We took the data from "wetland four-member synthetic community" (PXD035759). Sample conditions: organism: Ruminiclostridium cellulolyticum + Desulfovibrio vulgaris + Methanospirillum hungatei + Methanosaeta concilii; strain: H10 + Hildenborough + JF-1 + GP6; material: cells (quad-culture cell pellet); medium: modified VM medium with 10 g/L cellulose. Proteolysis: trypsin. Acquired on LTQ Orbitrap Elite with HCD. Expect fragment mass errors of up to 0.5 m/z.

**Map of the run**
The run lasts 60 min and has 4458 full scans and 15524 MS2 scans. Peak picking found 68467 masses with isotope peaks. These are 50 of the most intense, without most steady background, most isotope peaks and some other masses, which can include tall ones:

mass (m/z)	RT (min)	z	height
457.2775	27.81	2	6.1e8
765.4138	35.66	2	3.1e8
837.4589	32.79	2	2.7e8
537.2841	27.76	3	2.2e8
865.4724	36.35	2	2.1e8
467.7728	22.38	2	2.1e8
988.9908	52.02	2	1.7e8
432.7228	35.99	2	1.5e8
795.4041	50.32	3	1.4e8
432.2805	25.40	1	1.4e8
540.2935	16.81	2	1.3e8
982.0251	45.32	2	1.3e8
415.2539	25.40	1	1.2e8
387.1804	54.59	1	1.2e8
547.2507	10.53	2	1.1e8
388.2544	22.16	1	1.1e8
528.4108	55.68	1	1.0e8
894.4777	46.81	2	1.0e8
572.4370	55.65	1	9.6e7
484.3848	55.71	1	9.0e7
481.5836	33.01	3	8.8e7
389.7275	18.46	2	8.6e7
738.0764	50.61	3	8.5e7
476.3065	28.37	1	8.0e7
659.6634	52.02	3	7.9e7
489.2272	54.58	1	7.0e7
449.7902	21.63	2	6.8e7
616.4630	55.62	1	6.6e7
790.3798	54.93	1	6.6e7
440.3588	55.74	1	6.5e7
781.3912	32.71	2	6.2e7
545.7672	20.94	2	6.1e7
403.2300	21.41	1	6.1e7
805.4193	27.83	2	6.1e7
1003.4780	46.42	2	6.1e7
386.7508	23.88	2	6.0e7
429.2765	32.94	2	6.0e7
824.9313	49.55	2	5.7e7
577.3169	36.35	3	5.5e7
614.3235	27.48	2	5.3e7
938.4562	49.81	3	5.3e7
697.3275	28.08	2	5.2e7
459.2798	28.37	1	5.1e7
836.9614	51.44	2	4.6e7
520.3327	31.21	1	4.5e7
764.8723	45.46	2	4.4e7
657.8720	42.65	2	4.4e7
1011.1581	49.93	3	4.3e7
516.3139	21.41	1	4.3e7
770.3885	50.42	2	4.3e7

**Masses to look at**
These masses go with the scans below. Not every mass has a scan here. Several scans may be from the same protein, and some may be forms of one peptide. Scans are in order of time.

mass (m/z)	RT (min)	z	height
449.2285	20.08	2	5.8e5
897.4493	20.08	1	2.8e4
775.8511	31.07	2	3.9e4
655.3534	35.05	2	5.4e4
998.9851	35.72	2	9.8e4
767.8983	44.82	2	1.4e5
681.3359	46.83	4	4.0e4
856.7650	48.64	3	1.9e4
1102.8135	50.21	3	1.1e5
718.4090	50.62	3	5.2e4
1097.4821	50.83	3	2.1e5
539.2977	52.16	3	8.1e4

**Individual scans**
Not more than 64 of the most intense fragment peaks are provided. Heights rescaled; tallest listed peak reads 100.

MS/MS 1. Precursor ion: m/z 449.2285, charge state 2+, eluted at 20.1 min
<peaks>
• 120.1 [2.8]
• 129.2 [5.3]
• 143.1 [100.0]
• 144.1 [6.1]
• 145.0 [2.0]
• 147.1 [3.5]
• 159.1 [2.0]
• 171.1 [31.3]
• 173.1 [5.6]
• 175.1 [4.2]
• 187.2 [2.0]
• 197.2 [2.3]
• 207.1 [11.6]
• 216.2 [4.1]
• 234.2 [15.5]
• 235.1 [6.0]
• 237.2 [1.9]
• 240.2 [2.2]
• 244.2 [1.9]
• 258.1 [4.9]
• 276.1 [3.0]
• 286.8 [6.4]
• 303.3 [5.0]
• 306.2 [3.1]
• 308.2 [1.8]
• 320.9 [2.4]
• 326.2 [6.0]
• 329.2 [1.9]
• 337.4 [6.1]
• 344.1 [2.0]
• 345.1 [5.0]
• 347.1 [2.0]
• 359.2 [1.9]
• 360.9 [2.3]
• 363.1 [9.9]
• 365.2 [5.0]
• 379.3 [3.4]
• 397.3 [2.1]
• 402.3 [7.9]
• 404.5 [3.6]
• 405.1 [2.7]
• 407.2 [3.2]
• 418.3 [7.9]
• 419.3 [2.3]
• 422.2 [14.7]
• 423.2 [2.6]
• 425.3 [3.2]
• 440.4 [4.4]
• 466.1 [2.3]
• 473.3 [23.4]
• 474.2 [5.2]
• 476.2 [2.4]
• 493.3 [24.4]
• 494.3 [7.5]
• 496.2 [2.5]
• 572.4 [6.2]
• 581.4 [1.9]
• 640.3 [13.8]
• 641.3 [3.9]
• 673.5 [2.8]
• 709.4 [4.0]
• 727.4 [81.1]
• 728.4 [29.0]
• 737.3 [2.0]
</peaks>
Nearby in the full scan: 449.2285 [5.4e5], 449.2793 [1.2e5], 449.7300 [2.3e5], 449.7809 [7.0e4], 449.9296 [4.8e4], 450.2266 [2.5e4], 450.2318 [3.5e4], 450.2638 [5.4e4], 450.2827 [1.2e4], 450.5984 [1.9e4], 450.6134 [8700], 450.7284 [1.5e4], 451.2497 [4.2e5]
Peptide call: AVSFAGMSK [very high]
Source protein: Glucanase (cel9Q, Q0PRN4)
Fragment matches:
<peaks>
• 120.1 [2.8] = imm F
• 129.2 [5.3] = y1-H2O
• 143.1 [100.0] = a2
• 144.1 [6.1] = ?
• 145.0 [2.0] = ?
• 147.1 [3.5] = y1
• 159.1 [2.0] = ?
• 171.1 [31.3] = b2
• 173.1 [5.6] = ?
• 175.1 [4.2] = ?
• 187.2 [2.0] = ?
• 197.2 [2.3] = ?
• 207.1 [11.6] = ?
• 216.2 [4.1] = y2-H2O
• 234.2 [15.5] = y2
• 235.1 [6.0] = ?
• 237.2 [1.9] = ?
• 240.2 [2.2] = b3-H2O
• 244.2 [1.9] = ?
• 258.1 [4.9] = b3
• 276.1 [3.0] = ?
• 286.8 [6.4] = ?
• 303.3 [5.0] = ?
• 306.2 [3.1] = ?
• 308.2 [1.8] = ?
• 320.9 [2.4] = ?
• 326.2 [6.0] = ?
• 329.2 [1.9] = ?
• 337.4 [6.1] = ?
• 344.1 [2.0] = ?
• 345.1 [5.0] = ?
• 347.1 [2.0] = ?
• 359.2 [1.9] = ?
• 360.9 [2.3] = ?
• 363.1 [9.9] = ?
• 365.2 [5.0] = y3
• 379.3 [3.4] = ?
• 397.3 [2.1] = ?
• 402.3 [7.9] = ?
• 404.5 [3.6] = ?
• 405.1 [2.7] = ?
• 407.2 [3.2] = ?
• 418.3 [7.9] = ?
• 419.3 [2.3] = ?
• 422.2 [14.7] = y4
• 423.2 [2.6] = y4 iso1
• 425.3 [3.2] = ?
• 440.4 [4.4] = ?
• 466.1 [2.3] = ?
• 473.3 [23.4] = ?
• 474.2 [5.2] = ?
• 476.2 [2.4] = ?
• 493.3 [24.4] = y5
• 494.3 [7.5] = y5 iso1
• 496.2 [2.5] = ?
• 572.4 [6.2] = ?
• 581.4 [1.9] = ?
• 640.3 [13.8] = y6
• 641.3 [3.9] = y6 iso1
• 673.5 [2.8] = ?
• 709.4 [4.0] = y7-H2O
• 727.4 [81.1] = y7
• 728.4 [29.0] = y7 iso1
• 737.3 [2.0] = ?
</peaks>

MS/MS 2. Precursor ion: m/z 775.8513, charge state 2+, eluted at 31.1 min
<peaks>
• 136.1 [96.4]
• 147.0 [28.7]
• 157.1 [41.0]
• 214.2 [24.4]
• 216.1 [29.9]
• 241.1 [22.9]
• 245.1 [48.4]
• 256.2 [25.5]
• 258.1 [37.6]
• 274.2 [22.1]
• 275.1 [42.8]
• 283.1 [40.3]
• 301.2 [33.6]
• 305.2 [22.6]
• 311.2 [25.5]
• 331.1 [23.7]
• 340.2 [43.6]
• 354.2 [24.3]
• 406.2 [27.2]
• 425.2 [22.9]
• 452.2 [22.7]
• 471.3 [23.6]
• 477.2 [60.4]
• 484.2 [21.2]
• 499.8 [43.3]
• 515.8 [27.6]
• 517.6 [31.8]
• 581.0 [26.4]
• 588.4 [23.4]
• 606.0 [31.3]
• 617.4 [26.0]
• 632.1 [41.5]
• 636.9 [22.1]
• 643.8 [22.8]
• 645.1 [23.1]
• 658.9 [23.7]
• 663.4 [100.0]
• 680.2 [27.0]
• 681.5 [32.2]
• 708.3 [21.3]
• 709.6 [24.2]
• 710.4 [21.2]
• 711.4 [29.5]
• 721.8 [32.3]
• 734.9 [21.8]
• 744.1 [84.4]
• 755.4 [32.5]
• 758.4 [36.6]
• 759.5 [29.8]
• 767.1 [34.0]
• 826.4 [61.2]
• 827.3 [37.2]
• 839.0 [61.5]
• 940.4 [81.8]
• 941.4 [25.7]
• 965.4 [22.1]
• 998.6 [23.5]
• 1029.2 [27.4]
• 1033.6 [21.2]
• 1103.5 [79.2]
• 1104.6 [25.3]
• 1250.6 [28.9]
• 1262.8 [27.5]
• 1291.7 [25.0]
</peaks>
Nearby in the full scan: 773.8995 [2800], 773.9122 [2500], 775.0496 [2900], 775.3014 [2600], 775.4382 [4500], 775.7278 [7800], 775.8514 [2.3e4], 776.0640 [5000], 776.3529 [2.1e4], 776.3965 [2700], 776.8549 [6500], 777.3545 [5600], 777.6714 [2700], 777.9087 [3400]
Peptide call: VGGSFYNYGEAMQK [very high]
Source protein: Glucanase (cel9Q, Q0PRN4)
Fragment matches:
<peaks>
• 136.1 [96.4] = imm Y
• 147.0 [28.7] = y1
• 157.1 [41.0] = b2
• 214.2 [24.4] = b3
• 216.1 [29.9] = ?
• 241.1 [22.9] = ?
• 245.1 [48.4] = ?
• 256.2 [25.5] = ?
• 258.1 [37.6] = ?
• 274.2 [22.1] = ?
• 275.1 [42.8] = y2
• 283.1 [40.3] = b4-H2O
• 301.2 [33.6] = b4
• 305.2 [22.6] = ?
• 311.2 [25.5] = ?
• 331.1 [23.7] = ?
• 340.2 [43.6] = ?
• 354.2 [24.3] = ?
• 406.2 [27.2] = y3
• 425.2 [22.9] = ?
• 452.2 [22.7] = ?
• 471.3 [23.6] = ?
• 477.2 [60.4] = y4
• 484.2 [21.2] = ?
• 499.8 [43.3] = ?
• 515.8 [27.6] = ?
• 517.6 [31.8] = ?
• 581.0 [26.4] = ?
• 588.4 [23.4] = y5-H2O
• 606.0 [31.3] = ?
• 617.4 [26.0] = ?
• 632.1 [41.5] = ?
• 636.9 [22.1] = ?
• 643.8 [22.8] = ?
• 645.1 [23.1] = ?
• 658.9 [23.7] = ?
• 663.4 [100.0] = y6
• 680.2 [27.0] = ?
• 681.5 [32.2] = ?
• 708.3 [21.3] = b7-NH3
• 709.6 [24.2] = ?
• 710.4 [21.2] = ?
• 711.4 [29.5] = ?
• 721.8 [32.3] = ?
• 734.9 [21.8] = ?
• 744.1 [84.4] = ?
• 755.4 [32.5] = ?
• 758.4 [36.6] = ?
• 759.5 [29.8] = ?
• 767.1 [34.0] = p-H2O 2+
• 826.4 [61.2] = y7
• 827.3 [37.2] = y7 iso1
• 839.0 [61.5] = ?
• 940.4 [81.8] = y8
• 941.4 [25.7] = y8 iso1
• 965.4 [22.1] = ?
• 998.6 [23.5] = ?
• 1029.2 [27.4] = ?
• 1033.6 [21.2] = ?
• 1103.5 [79.2] = y9
• 1104.6 [25.3] = y9 iso1
• 1250.6 [28.9] = y10
• 1262.8 [27.5] = ?
• 1291.7 [25.0] = ?
</peaks>

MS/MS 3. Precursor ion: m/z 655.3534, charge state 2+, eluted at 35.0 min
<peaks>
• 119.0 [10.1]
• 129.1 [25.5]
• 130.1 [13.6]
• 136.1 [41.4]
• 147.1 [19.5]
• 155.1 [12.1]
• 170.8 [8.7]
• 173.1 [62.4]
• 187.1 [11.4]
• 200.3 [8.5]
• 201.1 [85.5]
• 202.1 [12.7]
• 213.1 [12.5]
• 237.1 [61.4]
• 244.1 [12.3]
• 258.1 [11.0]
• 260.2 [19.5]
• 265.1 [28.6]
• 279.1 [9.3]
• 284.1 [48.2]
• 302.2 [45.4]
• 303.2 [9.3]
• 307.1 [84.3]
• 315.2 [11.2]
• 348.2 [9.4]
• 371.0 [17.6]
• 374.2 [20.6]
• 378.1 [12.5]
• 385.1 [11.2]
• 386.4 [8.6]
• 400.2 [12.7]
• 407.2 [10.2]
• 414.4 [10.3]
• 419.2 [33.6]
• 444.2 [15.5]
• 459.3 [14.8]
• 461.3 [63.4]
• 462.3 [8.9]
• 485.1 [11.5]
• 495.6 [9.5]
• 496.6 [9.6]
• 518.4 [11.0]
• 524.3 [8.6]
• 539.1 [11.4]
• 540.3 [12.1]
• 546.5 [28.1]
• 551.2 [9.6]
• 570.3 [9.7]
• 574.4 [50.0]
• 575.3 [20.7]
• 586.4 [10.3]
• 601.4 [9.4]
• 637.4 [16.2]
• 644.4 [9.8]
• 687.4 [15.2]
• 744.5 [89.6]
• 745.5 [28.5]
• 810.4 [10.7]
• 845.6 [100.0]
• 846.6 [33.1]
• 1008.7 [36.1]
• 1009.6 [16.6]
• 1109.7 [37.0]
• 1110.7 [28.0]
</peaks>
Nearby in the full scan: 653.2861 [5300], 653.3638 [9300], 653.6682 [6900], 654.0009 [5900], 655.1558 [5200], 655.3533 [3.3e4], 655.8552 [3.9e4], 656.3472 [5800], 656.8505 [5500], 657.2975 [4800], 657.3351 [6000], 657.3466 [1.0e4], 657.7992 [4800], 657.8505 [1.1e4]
Peptide call: AETYTGIISNIK [very high]
Source protein: Methyl-accepting chemotaxis sensory transducer (Ccel_3226, B8I0W0)
Fragment matches:
<peaks>
• 119.0 [10.1] = ?
• 129.1 [25.5] = y1-H2O
• 130.1 [13.6] = ?
• 136.1 [41.4] = imm Y
• 147.1 [19.5] = y1
• 155.1 [12.1] = ?
• 170.8 [8.7] = ?
• 173.1 [62.4] = a2
• 187.1 [11.4] = ?
• 200.3 [8.5] = ?
• 201.1 [85.5] = b2
• 202.1 [12.7] = ?
• 213.1 [12.5] = ?
• 237.1 [61.4] = ?
• 244.1 [12.3] = ?
• 258.1 [11.0] = ?
• 260.2 [19.5] = y2
• 265.1 [28.6] = ?
• 279.1 [9.3] = ?
• 284.1 [48.2] = b3-H2O
• 302.2 [45.4] = b3
• 303.2 [9.3] = ?
• 307.1 [84.3] = ?
• 315.2 [11.2] = ?
• 348.2 [9.4] = ?
• 371.0 [17.6] = ?
• 374.2 [20.6] = y3
• 378.1 [12.5] = ?
• 385.1 [11.2] = ?
• 386.4 [8.6] = ?
• 400.2 [12.7] = ?
• 407.2 [10.2] = ?
• 414.4 [10.3] = ?
• 419.2 [33.6] = ?
• 444.2 [15.5] = ?
• 459.3 [14.8] = ?
• 461.3 [63.4] = y4
• 462.3 [8.9] = y4 iso1
• 485.1 [11.5] = ?
• 495.6 [9.5] = ?
• 496.6 [9.6] = ?
• 518.4 [11.0] = ?
• 524.3 [8.6] = ?
• 539.1 [11.4] = ?
• 540.3 [12.1] = ?
• 546.5 [28.1] = ?
• 551.2 [9.6] = ?
• 570.3 [9.7] = ?
• 574.4 [50.0] = y5
• 575.3 [20.7] = y5 iso1
• 586.4 [10.3] = ?
• 601.4 [9.4] = ?
• 637.4 [16.2] = ?
• 644.4 [9.8] = ?
• 687.4 [15.2] = y6
• 744.5 [89.6] = y7
• 745.5 [28.5] = y7 iso1
• 810.4 [10.7] = ?
• 845.6 [100.0] = y8
• 846.6 [33.1] = y8 iso1
• 1008.7 [36.1] = y9
• 1009.6 [16.6] = y9 iso1
• 1109.7 [37.0] = y10
• 1110.7 [28.0] = y10 iso1
</peaks>

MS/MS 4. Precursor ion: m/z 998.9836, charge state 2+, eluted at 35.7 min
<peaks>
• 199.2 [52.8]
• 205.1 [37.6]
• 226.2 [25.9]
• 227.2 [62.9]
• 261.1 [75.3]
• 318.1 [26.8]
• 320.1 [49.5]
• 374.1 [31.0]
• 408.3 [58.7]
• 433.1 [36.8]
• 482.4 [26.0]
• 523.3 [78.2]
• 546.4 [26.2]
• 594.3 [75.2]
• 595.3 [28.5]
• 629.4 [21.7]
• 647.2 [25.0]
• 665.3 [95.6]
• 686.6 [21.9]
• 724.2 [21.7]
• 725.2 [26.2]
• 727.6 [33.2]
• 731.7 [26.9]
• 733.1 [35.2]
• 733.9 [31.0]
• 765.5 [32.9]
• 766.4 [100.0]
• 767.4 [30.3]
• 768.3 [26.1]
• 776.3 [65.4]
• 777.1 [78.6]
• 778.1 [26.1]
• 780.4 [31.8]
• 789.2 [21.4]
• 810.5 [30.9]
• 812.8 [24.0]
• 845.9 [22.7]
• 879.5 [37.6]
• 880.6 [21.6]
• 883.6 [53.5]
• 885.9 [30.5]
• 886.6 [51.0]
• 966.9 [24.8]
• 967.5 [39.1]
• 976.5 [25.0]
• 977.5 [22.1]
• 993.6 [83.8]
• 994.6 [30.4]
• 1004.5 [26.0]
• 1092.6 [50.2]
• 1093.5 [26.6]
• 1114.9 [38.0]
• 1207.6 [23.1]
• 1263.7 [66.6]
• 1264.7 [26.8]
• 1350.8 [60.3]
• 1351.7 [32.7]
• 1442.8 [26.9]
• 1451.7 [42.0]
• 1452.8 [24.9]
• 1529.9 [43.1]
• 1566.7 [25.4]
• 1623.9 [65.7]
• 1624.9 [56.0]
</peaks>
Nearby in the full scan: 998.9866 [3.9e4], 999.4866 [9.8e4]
Peptide call: ILM[+15.9949]GDTSGNVNLTAADFNK [very high]
Source protein: Glucanase (cel9Q, Q0PRN4)
Fragment matches:
<peaks>
• 199.2 [52.8] = a2
• 205.1 [37.6] = ?
• 226.2 [25.9] = ?
• 227.2 [62.9] = b2
• 261.1 [75.3] = y2
• 318.1 [26.8] = ?
• 320.1 [49.5] = ?
• 374.1 [31.0] = b3
• 408.3 [58.7] = y3
• 433.1 [36.8] = ?
• 482.4 [26.0] = ?
• 523.3 [78.2] = y4
• 546.4 [26.2] = b5
• 594.3 [75.2] = y5
• 595.3 [28.5] = y5 iso1
• 629.4 [21.7] = b6-H2O
• 647.2 [25.0] = b6
• 665.3 [95.6] = y6
• 686.6 [21.9] = ?
• 724.2 [21.7] = ?
• 725.2 [26.2] = ?
• 727.6 [33.2] = ?
• 731.7 [26.9] = ?
• 733.1 [35.2] = ?
• 733.9 [31.0] = ?
• 765.5 [32.9] = ?
• 766.4 [100.0] = y7
• 767.4 [30.3] = y7 iso1
• 768.3 [26.1] = ?
• 776.3 [65.4] = ?
• 777.1 [78.6] = ?
• 778.1 [26.1] = ?
• 780.4 [31.8] = ?
• 789.2 [21.4] = ?
• 810.5 [30.9] = ?
• 812.8 [24.0] = y16 2+
• 845.9 [22.7] = ?
• 879.5 [37.6] = y8
• 880.6 [21.6] = y8 iso1
• 883.6 [53.5] = ?
• 885.9 [30.5] = y17 2+
• 886.6 [51.0] = ?
• 966.9 [24.8] = ?
• 967.5 [39.1] = ?
• 976.5 [25.0] = y9-NH3 or a10
• 977.5 [22.1] = ?
• 993.6 [83.8] = y9
• 994.6 [30.4] = y9 iso1
• 1004.5 [26.0] = b10
• 1092.6 [50.2] = y10
• 1093.5 [26.6] = y10 iso1
• 1114.9 [38.0] = ?
• 1207.6 [23.1] = ?
• 1263.7 [66.6] = y12
• 1264.7 [26.8] = y12 iso1
• 1350.8 [60.3] = y13
• 1351.7 [32.7] = y13 iso1
• 1442.8 [26.9] = ?
• 1451.7 [42.0] = y14
• 1452.8 [24.9] = y14 iso1
• 1529.9 [43.1] = ?
• 1566.7 [25.4] = y15
• 1623.9 [65.7] = y16
• 1624.9 [56.0] = y16 iso1
</peaks>

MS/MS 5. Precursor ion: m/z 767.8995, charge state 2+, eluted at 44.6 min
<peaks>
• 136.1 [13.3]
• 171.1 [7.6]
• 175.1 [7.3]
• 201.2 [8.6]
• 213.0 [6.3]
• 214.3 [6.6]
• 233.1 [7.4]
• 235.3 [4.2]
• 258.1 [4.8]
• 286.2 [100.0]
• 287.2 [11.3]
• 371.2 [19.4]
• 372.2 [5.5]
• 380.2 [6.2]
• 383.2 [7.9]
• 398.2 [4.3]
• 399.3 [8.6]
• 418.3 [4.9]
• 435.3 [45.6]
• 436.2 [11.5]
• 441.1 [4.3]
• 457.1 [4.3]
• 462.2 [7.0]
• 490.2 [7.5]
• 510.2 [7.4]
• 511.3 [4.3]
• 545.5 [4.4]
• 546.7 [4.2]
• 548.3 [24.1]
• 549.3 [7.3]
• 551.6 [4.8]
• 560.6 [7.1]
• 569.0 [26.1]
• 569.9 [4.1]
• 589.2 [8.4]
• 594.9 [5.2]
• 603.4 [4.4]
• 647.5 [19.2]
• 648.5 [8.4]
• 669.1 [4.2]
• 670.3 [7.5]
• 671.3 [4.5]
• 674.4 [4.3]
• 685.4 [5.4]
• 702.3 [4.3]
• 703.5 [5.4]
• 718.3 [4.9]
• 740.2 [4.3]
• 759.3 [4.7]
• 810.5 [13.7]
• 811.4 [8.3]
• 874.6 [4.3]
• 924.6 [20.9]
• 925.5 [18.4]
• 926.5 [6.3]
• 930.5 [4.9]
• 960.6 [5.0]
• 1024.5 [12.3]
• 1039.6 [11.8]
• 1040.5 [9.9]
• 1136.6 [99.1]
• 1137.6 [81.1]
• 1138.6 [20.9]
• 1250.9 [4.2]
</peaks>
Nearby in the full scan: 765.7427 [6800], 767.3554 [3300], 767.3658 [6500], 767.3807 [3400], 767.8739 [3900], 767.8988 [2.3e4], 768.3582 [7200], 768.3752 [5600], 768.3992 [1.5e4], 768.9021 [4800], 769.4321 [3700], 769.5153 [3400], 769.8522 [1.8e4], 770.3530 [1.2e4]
Peptide call: LGDLPDNYVLPYR [very high]
Source protein: Glucanase (cel9Q, Q0PRN4)
Fragment matches:
<peaks>
• 136.1 [13.3] = imm Y
• 171.1 [7.6] = b2
• 175.1 [7.3] = y1
• 201.2 [8.6] = ?
• 213.0 [6.3] = ?
• 214.3 [6.6] = ?
• 233.1 [7.4] = ?
• 235.3 [4.2] = ?
• 258.1 [4.8] = a3
• 286.2 [100.0] = b3
• 287.2 [11.3] = ?
• 371.2 [19.4] = a4
• 372.2 [5.5] = ?
• 380.2 [6.2] = ?
• 383.2 [7.9] = ?
• 398.2 [4.3] = ?
• 399.3 [8.6] = b4
• 418.3 [4.9] = y3-NH3
• 435.3 [45.6] = y3
• 436.2 [11.5] = y3 iso1
• 441.1 [4.3] = ?
• 457.1 [4.3] = ?
• 462.2 [7.0] = ?
• 490.2 [7.5] = ?
• 510.2 [7.4] = ?
• 511.3 [4.3] = ?
• 545.5 [4.4] = ?
• 546.7 [4.2] = ?
• 548.3 [24.1] = y4
• 549.3 [7.3] = y4 iso1
• 551.6 [4.8] = ?
• 560.6 [7.1] = ?
• 569.0 [26.1] = y9 2+
• 569.9 [4.1] = ?
• 589.2 [8.4] = ?
• 594.9 [5.2] = ?
• 603.4 [4.4] = ?
• 647.5 [19.2] = y5
• 648.5 [8.4] = y5 iso1
• 669.1 [4.2] = ?
• 670.3 [7.5] = ?
• 671.3 [4.5] = ?
• 674.4 [4.3] = ?
• 685.4 [5.4] = ?
• 702.3 [4.3] = ?
• 703.5 [5.4] = ?
• 718.3 [4.9] = ?
• 740.2 [4.3] = ?
• 759.3 [4.7] = ?
• 810.5 [13.7] = y6
• 811.4 [8.3] = y6 iso1
• 874.6 [4.3] = ?
• 924.6 [20.9] = y7
• 925.5 [18.4] = ?
• 926.5 [6.3] = ?
• 930.5 [4.9] = ?
• 960.6 [5.0] = ?
• 1024.5 [12.3] = ?
• 1039.6 [11.8] = y8
• 1040.5 [9.9] = y8 iso1
• 1136.6 [99.1] = y9
• 1137.6 [81.1] = y9 iso1
• 1138.6 [20.9] = ?
• 1250.9 [4.2] = ?
</peaks>

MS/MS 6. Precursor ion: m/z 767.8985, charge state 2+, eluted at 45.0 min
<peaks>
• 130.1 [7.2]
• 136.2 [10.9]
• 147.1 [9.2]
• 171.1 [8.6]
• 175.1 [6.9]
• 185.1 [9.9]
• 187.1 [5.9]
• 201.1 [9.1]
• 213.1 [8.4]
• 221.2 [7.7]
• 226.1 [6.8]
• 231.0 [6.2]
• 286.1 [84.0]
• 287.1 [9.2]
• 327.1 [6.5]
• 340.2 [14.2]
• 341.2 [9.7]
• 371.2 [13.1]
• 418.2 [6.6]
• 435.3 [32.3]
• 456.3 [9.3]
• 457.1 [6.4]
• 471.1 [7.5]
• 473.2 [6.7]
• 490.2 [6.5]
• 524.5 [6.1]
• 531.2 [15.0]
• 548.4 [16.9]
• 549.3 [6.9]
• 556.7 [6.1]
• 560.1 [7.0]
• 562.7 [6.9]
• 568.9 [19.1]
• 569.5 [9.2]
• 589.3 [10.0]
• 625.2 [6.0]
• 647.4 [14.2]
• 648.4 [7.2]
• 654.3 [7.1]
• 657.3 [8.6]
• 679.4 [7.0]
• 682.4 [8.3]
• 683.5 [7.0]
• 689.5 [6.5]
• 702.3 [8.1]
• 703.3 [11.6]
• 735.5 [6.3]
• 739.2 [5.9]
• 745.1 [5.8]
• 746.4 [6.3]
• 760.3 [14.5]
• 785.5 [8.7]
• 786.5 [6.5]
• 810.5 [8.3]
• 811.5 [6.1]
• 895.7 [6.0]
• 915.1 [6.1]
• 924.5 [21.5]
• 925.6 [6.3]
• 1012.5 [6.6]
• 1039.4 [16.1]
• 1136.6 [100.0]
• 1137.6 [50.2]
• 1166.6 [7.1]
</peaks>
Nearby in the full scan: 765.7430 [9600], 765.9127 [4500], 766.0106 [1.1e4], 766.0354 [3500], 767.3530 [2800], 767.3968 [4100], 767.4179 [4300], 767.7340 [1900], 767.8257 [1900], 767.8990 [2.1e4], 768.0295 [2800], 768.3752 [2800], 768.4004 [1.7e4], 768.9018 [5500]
Same precursor as scan 5 and at about the same time. Shared peaks include scan 5's y3, y4, y5, y6, y7, y8, y9 and y9 2+.
Peptide call: LGDLPDNYVLPYR [very high]
Source protein: Glucanase (cel9Q, Q0PRN4)
Fragment matches:
<peaks>
• 130.1 [7.2] = ?
• 136.2 [10.9] = imm Y
• 147.1 [9.2] = ?
• 171.1 [8.6] = b2
• 175.1 [6.9] = y1
• 185.1 [9.9] = ?
• 187.1 [5.9] = ?
• 201.1 [9.1] = ?
• 213.1 [8.4] = ?
• 221.2 [7.7] = ?
• 226.1 [6.8] = ?
• 231.0 [6.2] = ?
• 286.1 [84.0] = b3
• 287.1 [9.2] = ?
• 327.1 [6.5] = ?
• 340.2 [14.2] = ?
• 341.2 [9.7] = ?
• 371.2 [13.1] = a4
• 418.2 [6.6] = y3-NH3
• 435.3 [32.3] = y3
• 456.3 [9.3] = ?
• 457.1 [6.4] = ?
• 471.1 [7.5] = ?
• 473.2 [6.7] = ?
• 490.2 [6.5] = ?
• 524.5 [6.1] = ?
• 531.2 [15.0] = y4-NH3
• 548.4 [16.9] = y4
• 549.3 [6.9] = y4 iso1
• 556.7 [6.1] = ?
• 560.1 [7.0] = ?
• 562.7 [6.9] = ?
• 568.9 [19.1] = y9 2+
• 569.5 [9.2] = ?
• 589.3 [10.0] = ?
• 625.2 [6.0] = ?
• 647.4 [14.2] = y5
• 648.4 [7.2] = y5 iso1
• 654.3 [7.1] = ?
• 657.3 [8.6] = ?
• 679.4 [7.0] = ?
• 682.4 [8.3] = ?
• 683.5 [7.0] = ?
• 689.5 [6.5] = ?
• 702.3 [8.1] = y12-H2O 2+
• 703.3 [11.6] = ?
• 735.5 [6.3] = ?
• 739.2 [5.9] = ?
• 745.1 [5.8] = ?
• 746.4 [6.3] = ?
• 760.3 [14.5] = ?
• 785.5 [8.7] = ?
• 786.5 [6.5] = ?
• 810.5 [8.3] = y6
• 811.5 [6.1] = ?
• 895.7 [6.0] = ?
• 915.1 [6.1] = ?
• 924.5 [21.5] = y7
• 925.6 [6.3] = y7 iso1
• 1012.5 [6.6] = ?
• 1039.4 [16.1] = y8
• 1136.6 [100.0] = y9
• 1137.6 [50.2] = y9 iso1
• 1166.6 [7.1] = ?
</peaks>

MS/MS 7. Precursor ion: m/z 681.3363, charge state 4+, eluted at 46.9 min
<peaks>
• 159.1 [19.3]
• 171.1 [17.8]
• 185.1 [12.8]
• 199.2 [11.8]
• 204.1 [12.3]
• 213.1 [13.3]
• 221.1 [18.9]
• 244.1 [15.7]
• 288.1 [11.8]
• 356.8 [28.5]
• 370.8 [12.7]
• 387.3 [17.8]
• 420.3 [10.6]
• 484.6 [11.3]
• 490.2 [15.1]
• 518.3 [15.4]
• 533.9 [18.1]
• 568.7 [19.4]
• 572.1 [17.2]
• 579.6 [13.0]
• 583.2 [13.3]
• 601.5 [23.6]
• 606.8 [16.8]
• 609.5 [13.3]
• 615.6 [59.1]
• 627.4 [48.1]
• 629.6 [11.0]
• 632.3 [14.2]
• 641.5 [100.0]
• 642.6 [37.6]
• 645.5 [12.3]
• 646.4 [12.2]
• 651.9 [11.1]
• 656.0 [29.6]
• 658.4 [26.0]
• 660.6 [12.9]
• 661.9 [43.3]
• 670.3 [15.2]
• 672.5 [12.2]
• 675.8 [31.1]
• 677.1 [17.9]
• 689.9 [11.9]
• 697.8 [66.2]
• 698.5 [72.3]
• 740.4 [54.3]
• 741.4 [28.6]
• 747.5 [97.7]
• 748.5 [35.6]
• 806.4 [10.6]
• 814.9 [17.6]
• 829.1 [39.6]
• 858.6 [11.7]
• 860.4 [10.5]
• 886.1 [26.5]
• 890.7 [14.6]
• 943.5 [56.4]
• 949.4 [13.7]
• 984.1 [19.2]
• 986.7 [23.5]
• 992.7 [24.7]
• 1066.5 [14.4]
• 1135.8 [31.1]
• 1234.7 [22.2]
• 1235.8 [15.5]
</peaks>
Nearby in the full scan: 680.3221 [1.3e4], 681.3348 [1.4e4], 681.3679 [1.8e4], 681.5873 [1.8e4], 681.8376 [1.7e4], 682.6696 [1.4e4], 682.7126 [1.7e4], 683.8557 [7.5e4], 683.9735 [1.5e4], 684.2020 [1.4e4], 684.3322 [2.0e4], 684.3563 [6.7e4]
Peptide call: ANRLGDLPDNYVLPYRGDAAMTDGK [high]
Source protein: Glucanase (cel9Q, Q0PRN4)
Fragment matches:
<peaks>
• 159.1 [19.3] = ?
• 171.1 [17.8] = ?
• 185.1 [12.8] = ?
• 199.2 [11.8] = ?
• 204.1 [12.3] = y2
• 213.1 [13.3] = ?
• 221.1 [18.9] = ?
• 244.1 [15.7] = ?
• 288.1 [11.8] = ?
• 356.8 [28.5] = ?
• 370.8 [12.7] = b7 2+
• 387.3 [17.8] = ?
• 420.3 [10.6] = y4
• 484.6 [11.3] = ?
• 490.2 [15.1] = ?
• 518.3 [15.4] = ?
• 533.9 [18.1] = b10 2+
• 568.7 [19.4] = ?
• 572.1 [17.2] = ?
• 579.6 [13.0] = ?
• 583.2 [13.3] = ?
• 601.5 [23.6] = ?
• 606.8 [16.8] = ?
• 609.5 [13.3] = ?
• 615.6 [59.1] = b11 2+
• 627.4 [48.1] = b6
• 629.6 [11.0] = y17 3+
• 632.3 [14.2] = ?
• 641.5 [100.0] = y12 2+
• 642.6 [37.6] = ?
• 645.5 [12.3] = ?
• 646.4 [12.2] = ?
• 651.9 [11.1] = ?
• 656.0 [29.6] = ?
• 658.4 [26.0] = ?
• 660.6 [12.9] = ?
• 661.9 [43.3] = y18 3+
• 670.3 [15.2] = ?
• 672.5 [12.2] = ?
• 675.8 [31.1] = ?
• 677.1 [17.9] = p-H2O 4+
• 689.9 [11.9] = ?
• 697.8 [66.2] = y13 2+
• 698.5 [72.3] = ?
• 740.4 [54.3] = b7
• 741.4 [28.6] = b7 iso1
• 747.5 [97.7] = y14 2+
• 748.5 [35.6] = ?
• 806.4 [10.6] = ?
• 814.9 [17.6] = ?
• 829.1 [39.6] = y15 2+
• 858.6 [11.7] = ?
• 860.4 [10.5] = ?
• 886.1 [26.5] = y16 2+
• 890.7 [14.6] = ?
• 943.5 [56.4] = y17 2+
• 949.4 [13.7] = ?
• 984.1 [19.2] = ?
• 986.7 [23.5] = ?
• 992.7 [24.7] = ?
• 1066.5 [14.4] = b10
• 1135.8 [31.1] = ?
• 1234.7 [22.2] = ?
• 1235.8 [15.5] = ?
</peaks>

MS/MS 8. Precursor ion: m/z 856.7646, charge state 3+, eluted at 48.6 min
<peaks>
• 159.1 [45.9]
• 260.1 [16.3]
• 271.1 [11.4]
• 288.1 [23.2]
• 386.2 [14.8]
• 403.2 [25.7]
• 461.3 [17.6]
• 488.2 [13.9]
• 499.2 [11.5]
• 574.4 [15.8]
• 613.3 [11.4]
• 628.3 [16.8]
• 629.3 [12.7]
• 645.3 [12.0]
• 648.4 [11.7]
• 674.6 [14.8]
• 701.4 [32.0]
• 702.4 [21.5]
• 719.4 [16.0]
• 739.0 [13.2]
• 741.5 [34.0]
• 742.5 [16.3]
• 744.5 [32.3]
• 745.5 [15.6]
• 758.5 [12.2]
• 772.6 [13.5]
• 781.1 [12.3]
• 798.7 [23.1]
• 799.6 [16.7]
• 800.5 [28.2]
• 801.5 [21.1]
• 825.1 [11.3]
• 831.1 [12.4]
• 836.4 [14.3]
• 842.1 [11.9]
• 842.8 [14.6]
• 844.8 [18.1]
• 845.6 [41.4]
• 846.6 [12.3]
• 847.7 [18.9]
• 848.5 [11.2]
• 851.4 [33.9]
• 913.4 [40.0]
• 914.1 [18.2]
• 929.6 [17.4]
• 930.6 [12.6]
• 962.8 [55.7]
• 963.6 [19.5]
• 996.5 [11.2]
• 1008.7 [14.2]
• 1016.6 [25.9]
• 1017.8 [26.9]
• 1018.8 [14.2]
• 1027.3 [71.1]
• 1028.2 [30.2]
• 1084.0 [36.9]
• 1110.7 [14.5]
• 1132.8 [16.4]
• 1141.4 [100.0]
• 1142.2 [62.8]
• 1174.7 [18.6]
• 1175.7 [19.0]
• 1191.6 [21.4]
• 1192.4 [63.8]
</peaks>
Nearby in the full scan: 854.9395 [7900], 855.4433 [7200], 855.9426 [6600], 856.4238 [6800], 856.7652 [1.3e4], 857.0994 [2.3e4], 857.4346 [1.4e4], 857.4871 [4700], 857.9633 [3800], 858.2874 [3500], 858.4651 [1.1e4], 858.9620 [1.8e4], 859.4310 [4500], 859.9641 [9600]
Against scan 3, the neutral mass is about 1258.58 Da heavier. Recurring here: that scan's y4, y5, y7, y8 and y9.
Peptide call: WTDIEVNDGTKAETYTGIISNIK [very high]
Source protein: Methyl-accepting chemotaxis sensory transducer (Ccel_3226, B8I0W0)
Fragment matches:
<peaks>
• 159.1 [45.9] = imm W
• 260.1 [16.3] = y2 or a2
• 271.1 [11.4] = ?
• 288.1 [23.2] = b2
• 386.2 [14.8] = ?
• 403.2 [25.7] = b3
• 461.3 [17.6] = y4
• 488.2 [13.9] = ?
• 499.2 [11.5] = ?
• 574.4 [15.8] = y5
• 613.3 [11.4] = ?
• 628.3 [16.8] = ?
• 629.3 [12.7] = ?
• 645.3 [12.0] = b5
• 648.4 [11.7] = ?
• 674.6 [14.8] = ?
• 701.4 [32.0] = ?
• 702.4 [21.5] = ?
• 719.4 [16.0] = y13 2+
• 739.0 [13.2] = ?
• 741.5 [34.0] = ?
• 742.5 [16.3] = ?
• 744.5 [32.3] = y7
• 745.5 [15.6] = y7 iso1
• 758.5 [12.2] = ?
• 772.6 [13.5] = ?
• 781.1 [12.3] = b14 2+
• 798.7 [23.1] = y15 2+
• 799.6 [16.7] = ?
• 800.5 [28.2] = ?
• 801.5 [21.1] = ?
• 825.1 [11.3] = ?
• 831.1 [12.4] = ?
• 836.4 [14.3] = ?
• 842.1 [11.9] = ?
• 842.8 [14.6] = ?
• 844.8 [18.1] = ?
• 845.6 [41.4] = y8
• 846.6 [12.3] = y8 iso1
• 847.7 [18.9] = ?
• 848.5 [11.2] = ?
• 851.4 [33.9] = ?
• 913.4 [40.0] = y17 2+ or b16 2+
• 914.1 [18.2] = ?
• 929.6 [17.4] = ?
• 930.6 [12.6] = ?
• 962.8 [55.7] = y18 2+
• 963.6 [19.5] = ?
• 996.5 [11.2] = ?
• 1008.7 [14.2] = y9
• 1016.6 [25.9] = ?
• 1017.8 [26.9] = ?
• 1018.8 [14.2] = ?
• 1027.3 [71.1] = y19 2+
• 1028.2 [30.2] = ?
• 1084.0 [36.9] = y20 2+
• 1110.7 [14.5] = ?
• 1132.8 [16.4] = ?
• 1141.4 [100.0] = y21 2+
• 1142.2 [62.8] = ?
• 1174.7 [18.6] = ?
• 1175.7 [19.0] = ?
• 1191.6 [21.4] = y22 2+
• 1192.4 [63.8] = ?
</peaks>

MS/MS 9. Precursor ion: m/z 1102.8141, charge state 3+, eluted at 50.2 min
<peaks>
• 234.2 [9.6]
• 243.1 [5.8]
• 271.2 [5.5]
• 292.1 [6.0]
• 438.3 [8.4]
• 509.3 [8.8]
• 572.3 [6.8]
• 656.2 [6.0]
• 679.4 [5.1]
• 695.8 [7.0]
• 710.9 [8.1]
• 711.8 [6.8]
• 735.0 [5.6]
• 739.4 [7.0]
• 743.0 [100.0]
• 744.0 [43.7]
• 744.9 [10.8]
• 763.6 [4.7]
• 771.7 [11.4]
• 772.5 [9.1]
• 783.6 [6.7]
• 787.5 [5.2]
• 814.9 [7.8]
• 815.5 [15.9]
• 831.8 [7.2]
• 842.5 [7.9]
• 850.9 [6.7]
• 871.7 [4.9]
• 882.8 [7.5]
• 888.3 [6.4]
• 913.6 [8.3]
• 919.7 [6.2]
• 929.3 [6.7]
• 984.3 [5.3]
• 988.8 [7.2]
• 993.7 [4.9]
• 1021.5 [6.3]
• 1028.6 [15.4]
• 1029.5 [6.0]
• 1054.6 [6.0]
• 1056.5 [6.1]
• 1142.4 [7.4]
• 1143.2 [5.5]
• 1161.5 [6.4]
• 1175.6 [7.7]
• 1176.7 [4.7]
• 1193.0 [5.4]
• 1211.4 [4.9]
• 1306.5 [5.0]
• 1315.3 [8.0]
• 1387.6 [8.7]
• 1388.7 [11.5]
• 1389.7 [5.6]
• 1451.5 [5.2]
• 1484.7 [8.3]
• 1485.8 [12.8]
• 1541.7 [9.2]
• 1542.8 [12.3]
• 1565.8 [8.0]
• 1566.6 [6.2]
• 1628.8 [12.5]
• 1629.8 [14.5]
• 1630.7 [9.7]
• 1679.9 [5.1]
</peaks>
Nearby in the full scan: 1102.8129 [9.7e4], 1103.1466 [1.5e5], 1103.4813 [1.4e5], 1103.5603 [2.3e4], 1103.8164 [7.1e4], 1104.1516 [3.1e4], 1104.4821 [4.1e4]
Peptide call: NGVGSNENDWSYQNISGPPDFDAVSFAGM[+15.9949]SK [very high]
Source protein: Glucanase (cel9Q, Q0PRN4)
Fragment matches:
<peaks>
• 234.2 [9.6] = y2
• 243.1 [5.8] = ?
• 271.2 [5.5] = b3
• 292.1 [6.0] = ?
• 438.3 [8.4] = y4
• 509.3 [8.8] = y5
• 572.3 [6.8] = ?
• 656.2 [6.0] = y6
• 679.4 [5.1] = ?
• 695.8 [7.0] = ?
• 710.9 [8.1] = ?
• 711.8 [6.8] = ?
• 735.0 [5.6] = ?
• 739.4 [7.0] = ?
• 743.0 [100.0] = y14 2+
• 744.0 [43.7] = ?
• 744.9 [10.8] = ?
• 763.6 [4.7] = ?
• 771.7 [11.4] = y15 2+
• 772.5 [9.1] = ?
• 783.6 [6.7] = ?
• 787.5 [5.2] = ?
• 814.9 [7.8] = y16 2+
• 815.5 [15.9] = ?
• 831.8 [7.2] = ?
• 842.5 [7.9] = y8
• 850.9 [6.7] = ?
• 871.7 [4.9] = y17 2+
• 882.8 [7.5] = ?
• 888.3 [6.4] = ?
• 913.6 [8.3] = y9
• 919.7 [6.2] = y18-H2O 2+
• 929.3 [6.7] = ?
• 984.3 [5.3] = ?
• 988.8 [7.2] = ?
• 993.7 [4.9] = ?
• 1021.5 [6.3] = ?
• 1028.6 [15.4] = y10
• 1029.5 [6.0] = y10 iso1
• 1054.6 [6.0] = ?
• 1056.5 [6.1] = b10-NH3
• 1142.4 [7.4] = ?
• 1143.2 [5.5] = ?
• 1161.5 [6.4] = ?
• 1175.6 [7.7] = y11
• 1176.7 [4.7] = y11 iso1
• 1193.0 [5.4] = ?
• 1211.4 [4.9] = ?
• 1306.5 [5.0] = b12-NH3
• 1315.3 [8.0] = ?
• 1387.6 [8.7] = y13
• 1388.7 [11.5] = ?
• 1389.7 [5.6] = ?
• 1451.5 [5.2] = ?
• 1484.7 [8.3] = y14
• 1485.8 [12.8] = ?
• 1541.7 [9.2] = y15
• 1542.8 [12.3] = ?
• 1565.8 [8.0] = b14
• 1566.6 [6.2] = b14 iso1
• 1628.8 [12.5] = y16
• 1629.8 [14.5] = y16 iso1
• 1630.7 [9.7] = ?
• 1679.9 [5.1] = ?
</peaks>

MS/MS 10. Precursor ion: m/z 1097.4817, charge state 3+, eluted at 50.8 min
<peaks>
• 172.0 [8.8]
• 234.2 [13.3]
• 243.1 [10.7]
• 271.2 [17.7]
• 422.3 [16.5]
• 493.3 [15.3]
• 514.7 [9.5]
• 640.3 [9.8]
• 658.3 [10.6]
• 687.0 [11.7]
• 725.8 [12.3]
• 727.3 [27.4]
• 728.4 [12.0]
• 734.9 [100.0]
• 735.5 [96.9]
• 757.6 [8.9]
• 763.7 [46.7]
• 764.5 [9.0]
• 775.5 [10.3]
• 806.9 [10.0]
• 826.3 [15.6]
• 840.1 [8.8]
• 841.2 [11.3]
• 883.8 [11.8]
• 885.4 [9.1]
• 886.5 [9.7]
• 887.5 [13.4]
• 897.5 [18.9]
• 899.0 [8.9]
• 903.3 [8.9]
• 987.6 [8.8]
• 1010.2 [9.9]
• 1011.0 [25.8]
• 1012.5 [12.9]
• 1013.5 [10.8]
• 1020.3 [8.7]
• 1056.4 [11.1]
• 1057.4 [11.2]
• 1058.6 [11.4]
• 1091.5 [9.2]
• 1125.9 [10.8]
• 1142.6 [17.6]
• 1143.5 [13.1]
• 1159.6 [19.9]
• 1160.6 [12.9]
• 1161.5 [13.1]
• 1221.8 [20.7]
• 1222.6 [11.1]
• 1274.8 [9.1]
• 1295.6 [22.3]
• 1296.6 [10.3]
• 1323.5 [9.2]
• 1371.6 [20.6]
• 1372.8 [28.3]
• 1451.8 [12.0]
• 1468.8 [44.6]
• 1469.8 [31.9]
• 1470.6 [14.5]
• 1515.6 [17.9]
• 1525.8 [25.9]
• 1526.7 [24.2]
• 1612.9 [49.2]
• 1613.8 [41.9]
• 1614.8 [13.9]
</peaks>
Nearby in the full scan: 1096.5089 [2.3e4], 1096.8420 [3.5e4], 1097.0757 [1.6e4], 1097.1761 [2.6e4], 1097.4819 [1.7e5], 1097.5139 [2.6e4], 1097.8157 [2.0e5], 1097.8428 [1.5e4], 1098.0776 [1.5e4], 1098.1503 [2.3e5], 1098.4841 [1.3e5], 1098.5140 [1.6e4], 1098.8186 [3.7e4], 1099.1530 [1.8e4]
Relative to scan 9, the neutral mass is about 16.00 Da lighter. The peaks in common include that scan's b3 and y2. Shifted by that mass: that scan's y4 to 422.3, y5 to 493.3, y8 to 826.3, y9 to 897.5, y10 to 1012.5.
Peptide call: NGVGSNENDWSYQNISGPPDFDAVSFAGMSK [very high]
Source protein: Glucanase (cel9Q, Q0PRN4)
Fragment matches:
<peaks>
• 172.0 [8.8] = b2
• 234.2 [13.3] = y2
• 243.1 [10.7] = a3
• 271.2 [17.7] = b3
• 422.3 [16.5] = y4
• 493.3 [15.3] = y5
• 514.7 [9.5] = ?
• 640.3 [9.8] = y6 or b7-H2O
• 658.3 [10.6] = b7
• 687.0 [11.7] = ?
• 725.8 [12.3] = ?
• 727.3 [27.4] = y7
• 728.4 [12.0] = y7 iso1
• 734.9 [100.0] = y14 2+
• 735.5 [96.9] = ?
• 757.6 [8.9] = ?
• 763.7 [46.7] = y15 2+
• 764.5 [9.0] = ?
• 775.5 [10.3] = ?
• 806.9 [10.0] = y16 2+
• 826.3 [15.6] = y8
• 840.1 [8.8] = b15 2+
• 841.2 [11.3] = ?
• 883.8 [11.8] = ?
• 885.4 [9.1] = ?
• 886.5 [9.7] = ?
• 887.5 [13.4] = b9
• 897.5 [18.9] = y9
• 899.0 [8.9] = ?
• 903.3 [8.9] = ?
• 987.6 [8.8] = ?
• 1010.2 [9.9] = ?
• 1011.0 [25.8] = ?
• 1012.5 [12.9] = y10
• 1013.5 [10.8] = ?
• 1020.3 [8.7] = ?
• 1056.4 [11.1] = b10-NH3
• 1057.4 [11.2] = ?
• 1058.6 [11.4] = ?
• 1091.5 [9.2] = p-H2O 3+
• 1125.9 [10.8] = ?
• 1142.6 [17.6] = y11-NH3 or b11-H2O
• 1143.5 [13.1] = ?
• 1159.6 [19.9] = y11
• 1160.6 [12.9] = y11 iso1
• 1161.5 [13.1] = ?
• 1221.8 [20.7] = ?
• 1222.6 [11.1] = ?
• 1274.8 [9.1] = ?
• 1295.6 [22.3] = a12
• 1296.6 [10.3] = ?
• 1323.5 [9.2] = b12
• 1371.6 [20.6] = y13
• 1372.8 [28.3] = y25-H2O 2+
• 1451.8 [12.0] = ?
• 1468.8 [44.6] = y14
• 1469.8 [31.9] = y14 iso1
• 1470.6 [14.5] = ?
• 1515.6 [17.9] = ?
• 1525.8 [25.9] = y15
• 1526.7 [24.2] = y15 iso1
• 1612.9 [49.2] = y16
• 1613.8 [41.9] = y16 iso1
• 1614.8 [13.9] = ?
</peaks>

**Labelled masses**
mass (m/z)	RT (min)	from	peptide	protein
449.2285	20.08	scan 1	AVSFAGMSK	cel9Q
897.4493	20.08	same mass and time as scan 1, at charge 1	AVSFAGMSK	cel9Q
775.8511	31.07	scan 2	VGGSFYNYGEAMQK	cel9Q
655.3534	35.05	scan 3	AETYTGIISNIK	Methyl-accepting chemotaxis sensory transducer (B8I0W0)
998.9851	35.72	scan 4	ILM[+15.9949]GDTSGNVNLTAADFNK	cel9Q
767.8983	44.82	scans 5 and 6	LGDLPDNYVLPYR	cel9Q
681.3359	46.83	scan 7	ANRLGDLPDNYVLPYRGDAAMTDGK	cel9Q
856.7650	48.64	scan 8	WTDIEVNDGTKAETYTGIISNIK	Methyl-accepting chemotaxis sensory transducer (B8I0W0)
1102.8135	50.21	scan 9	NGVGSNENDWSYQNISGPPDFDAVSFAGM[+15.9949]SK	cel9Q
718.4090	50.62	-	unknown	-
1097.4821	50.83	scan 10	NGVGSNENDWSYQNISGPPDFDAVSFAGMSK	cel9Q
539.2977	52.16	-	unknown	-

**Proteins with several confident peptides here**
- Scans 1, 2, 4, 5, 6, 7, 9 and 10: 6 peptides of Glucanase (cel9Q, Q0PRN4). These scans cover residues 37-50, 57-81, 603-633 and 678-696 of its 715 residues.
- Scans 3 and 8: 2 peptides of Methyl-accepting chemotaxis sensory transducer (Ccel_3226, B8I0W0). These scans cover residues 203-225 of its 732 residues.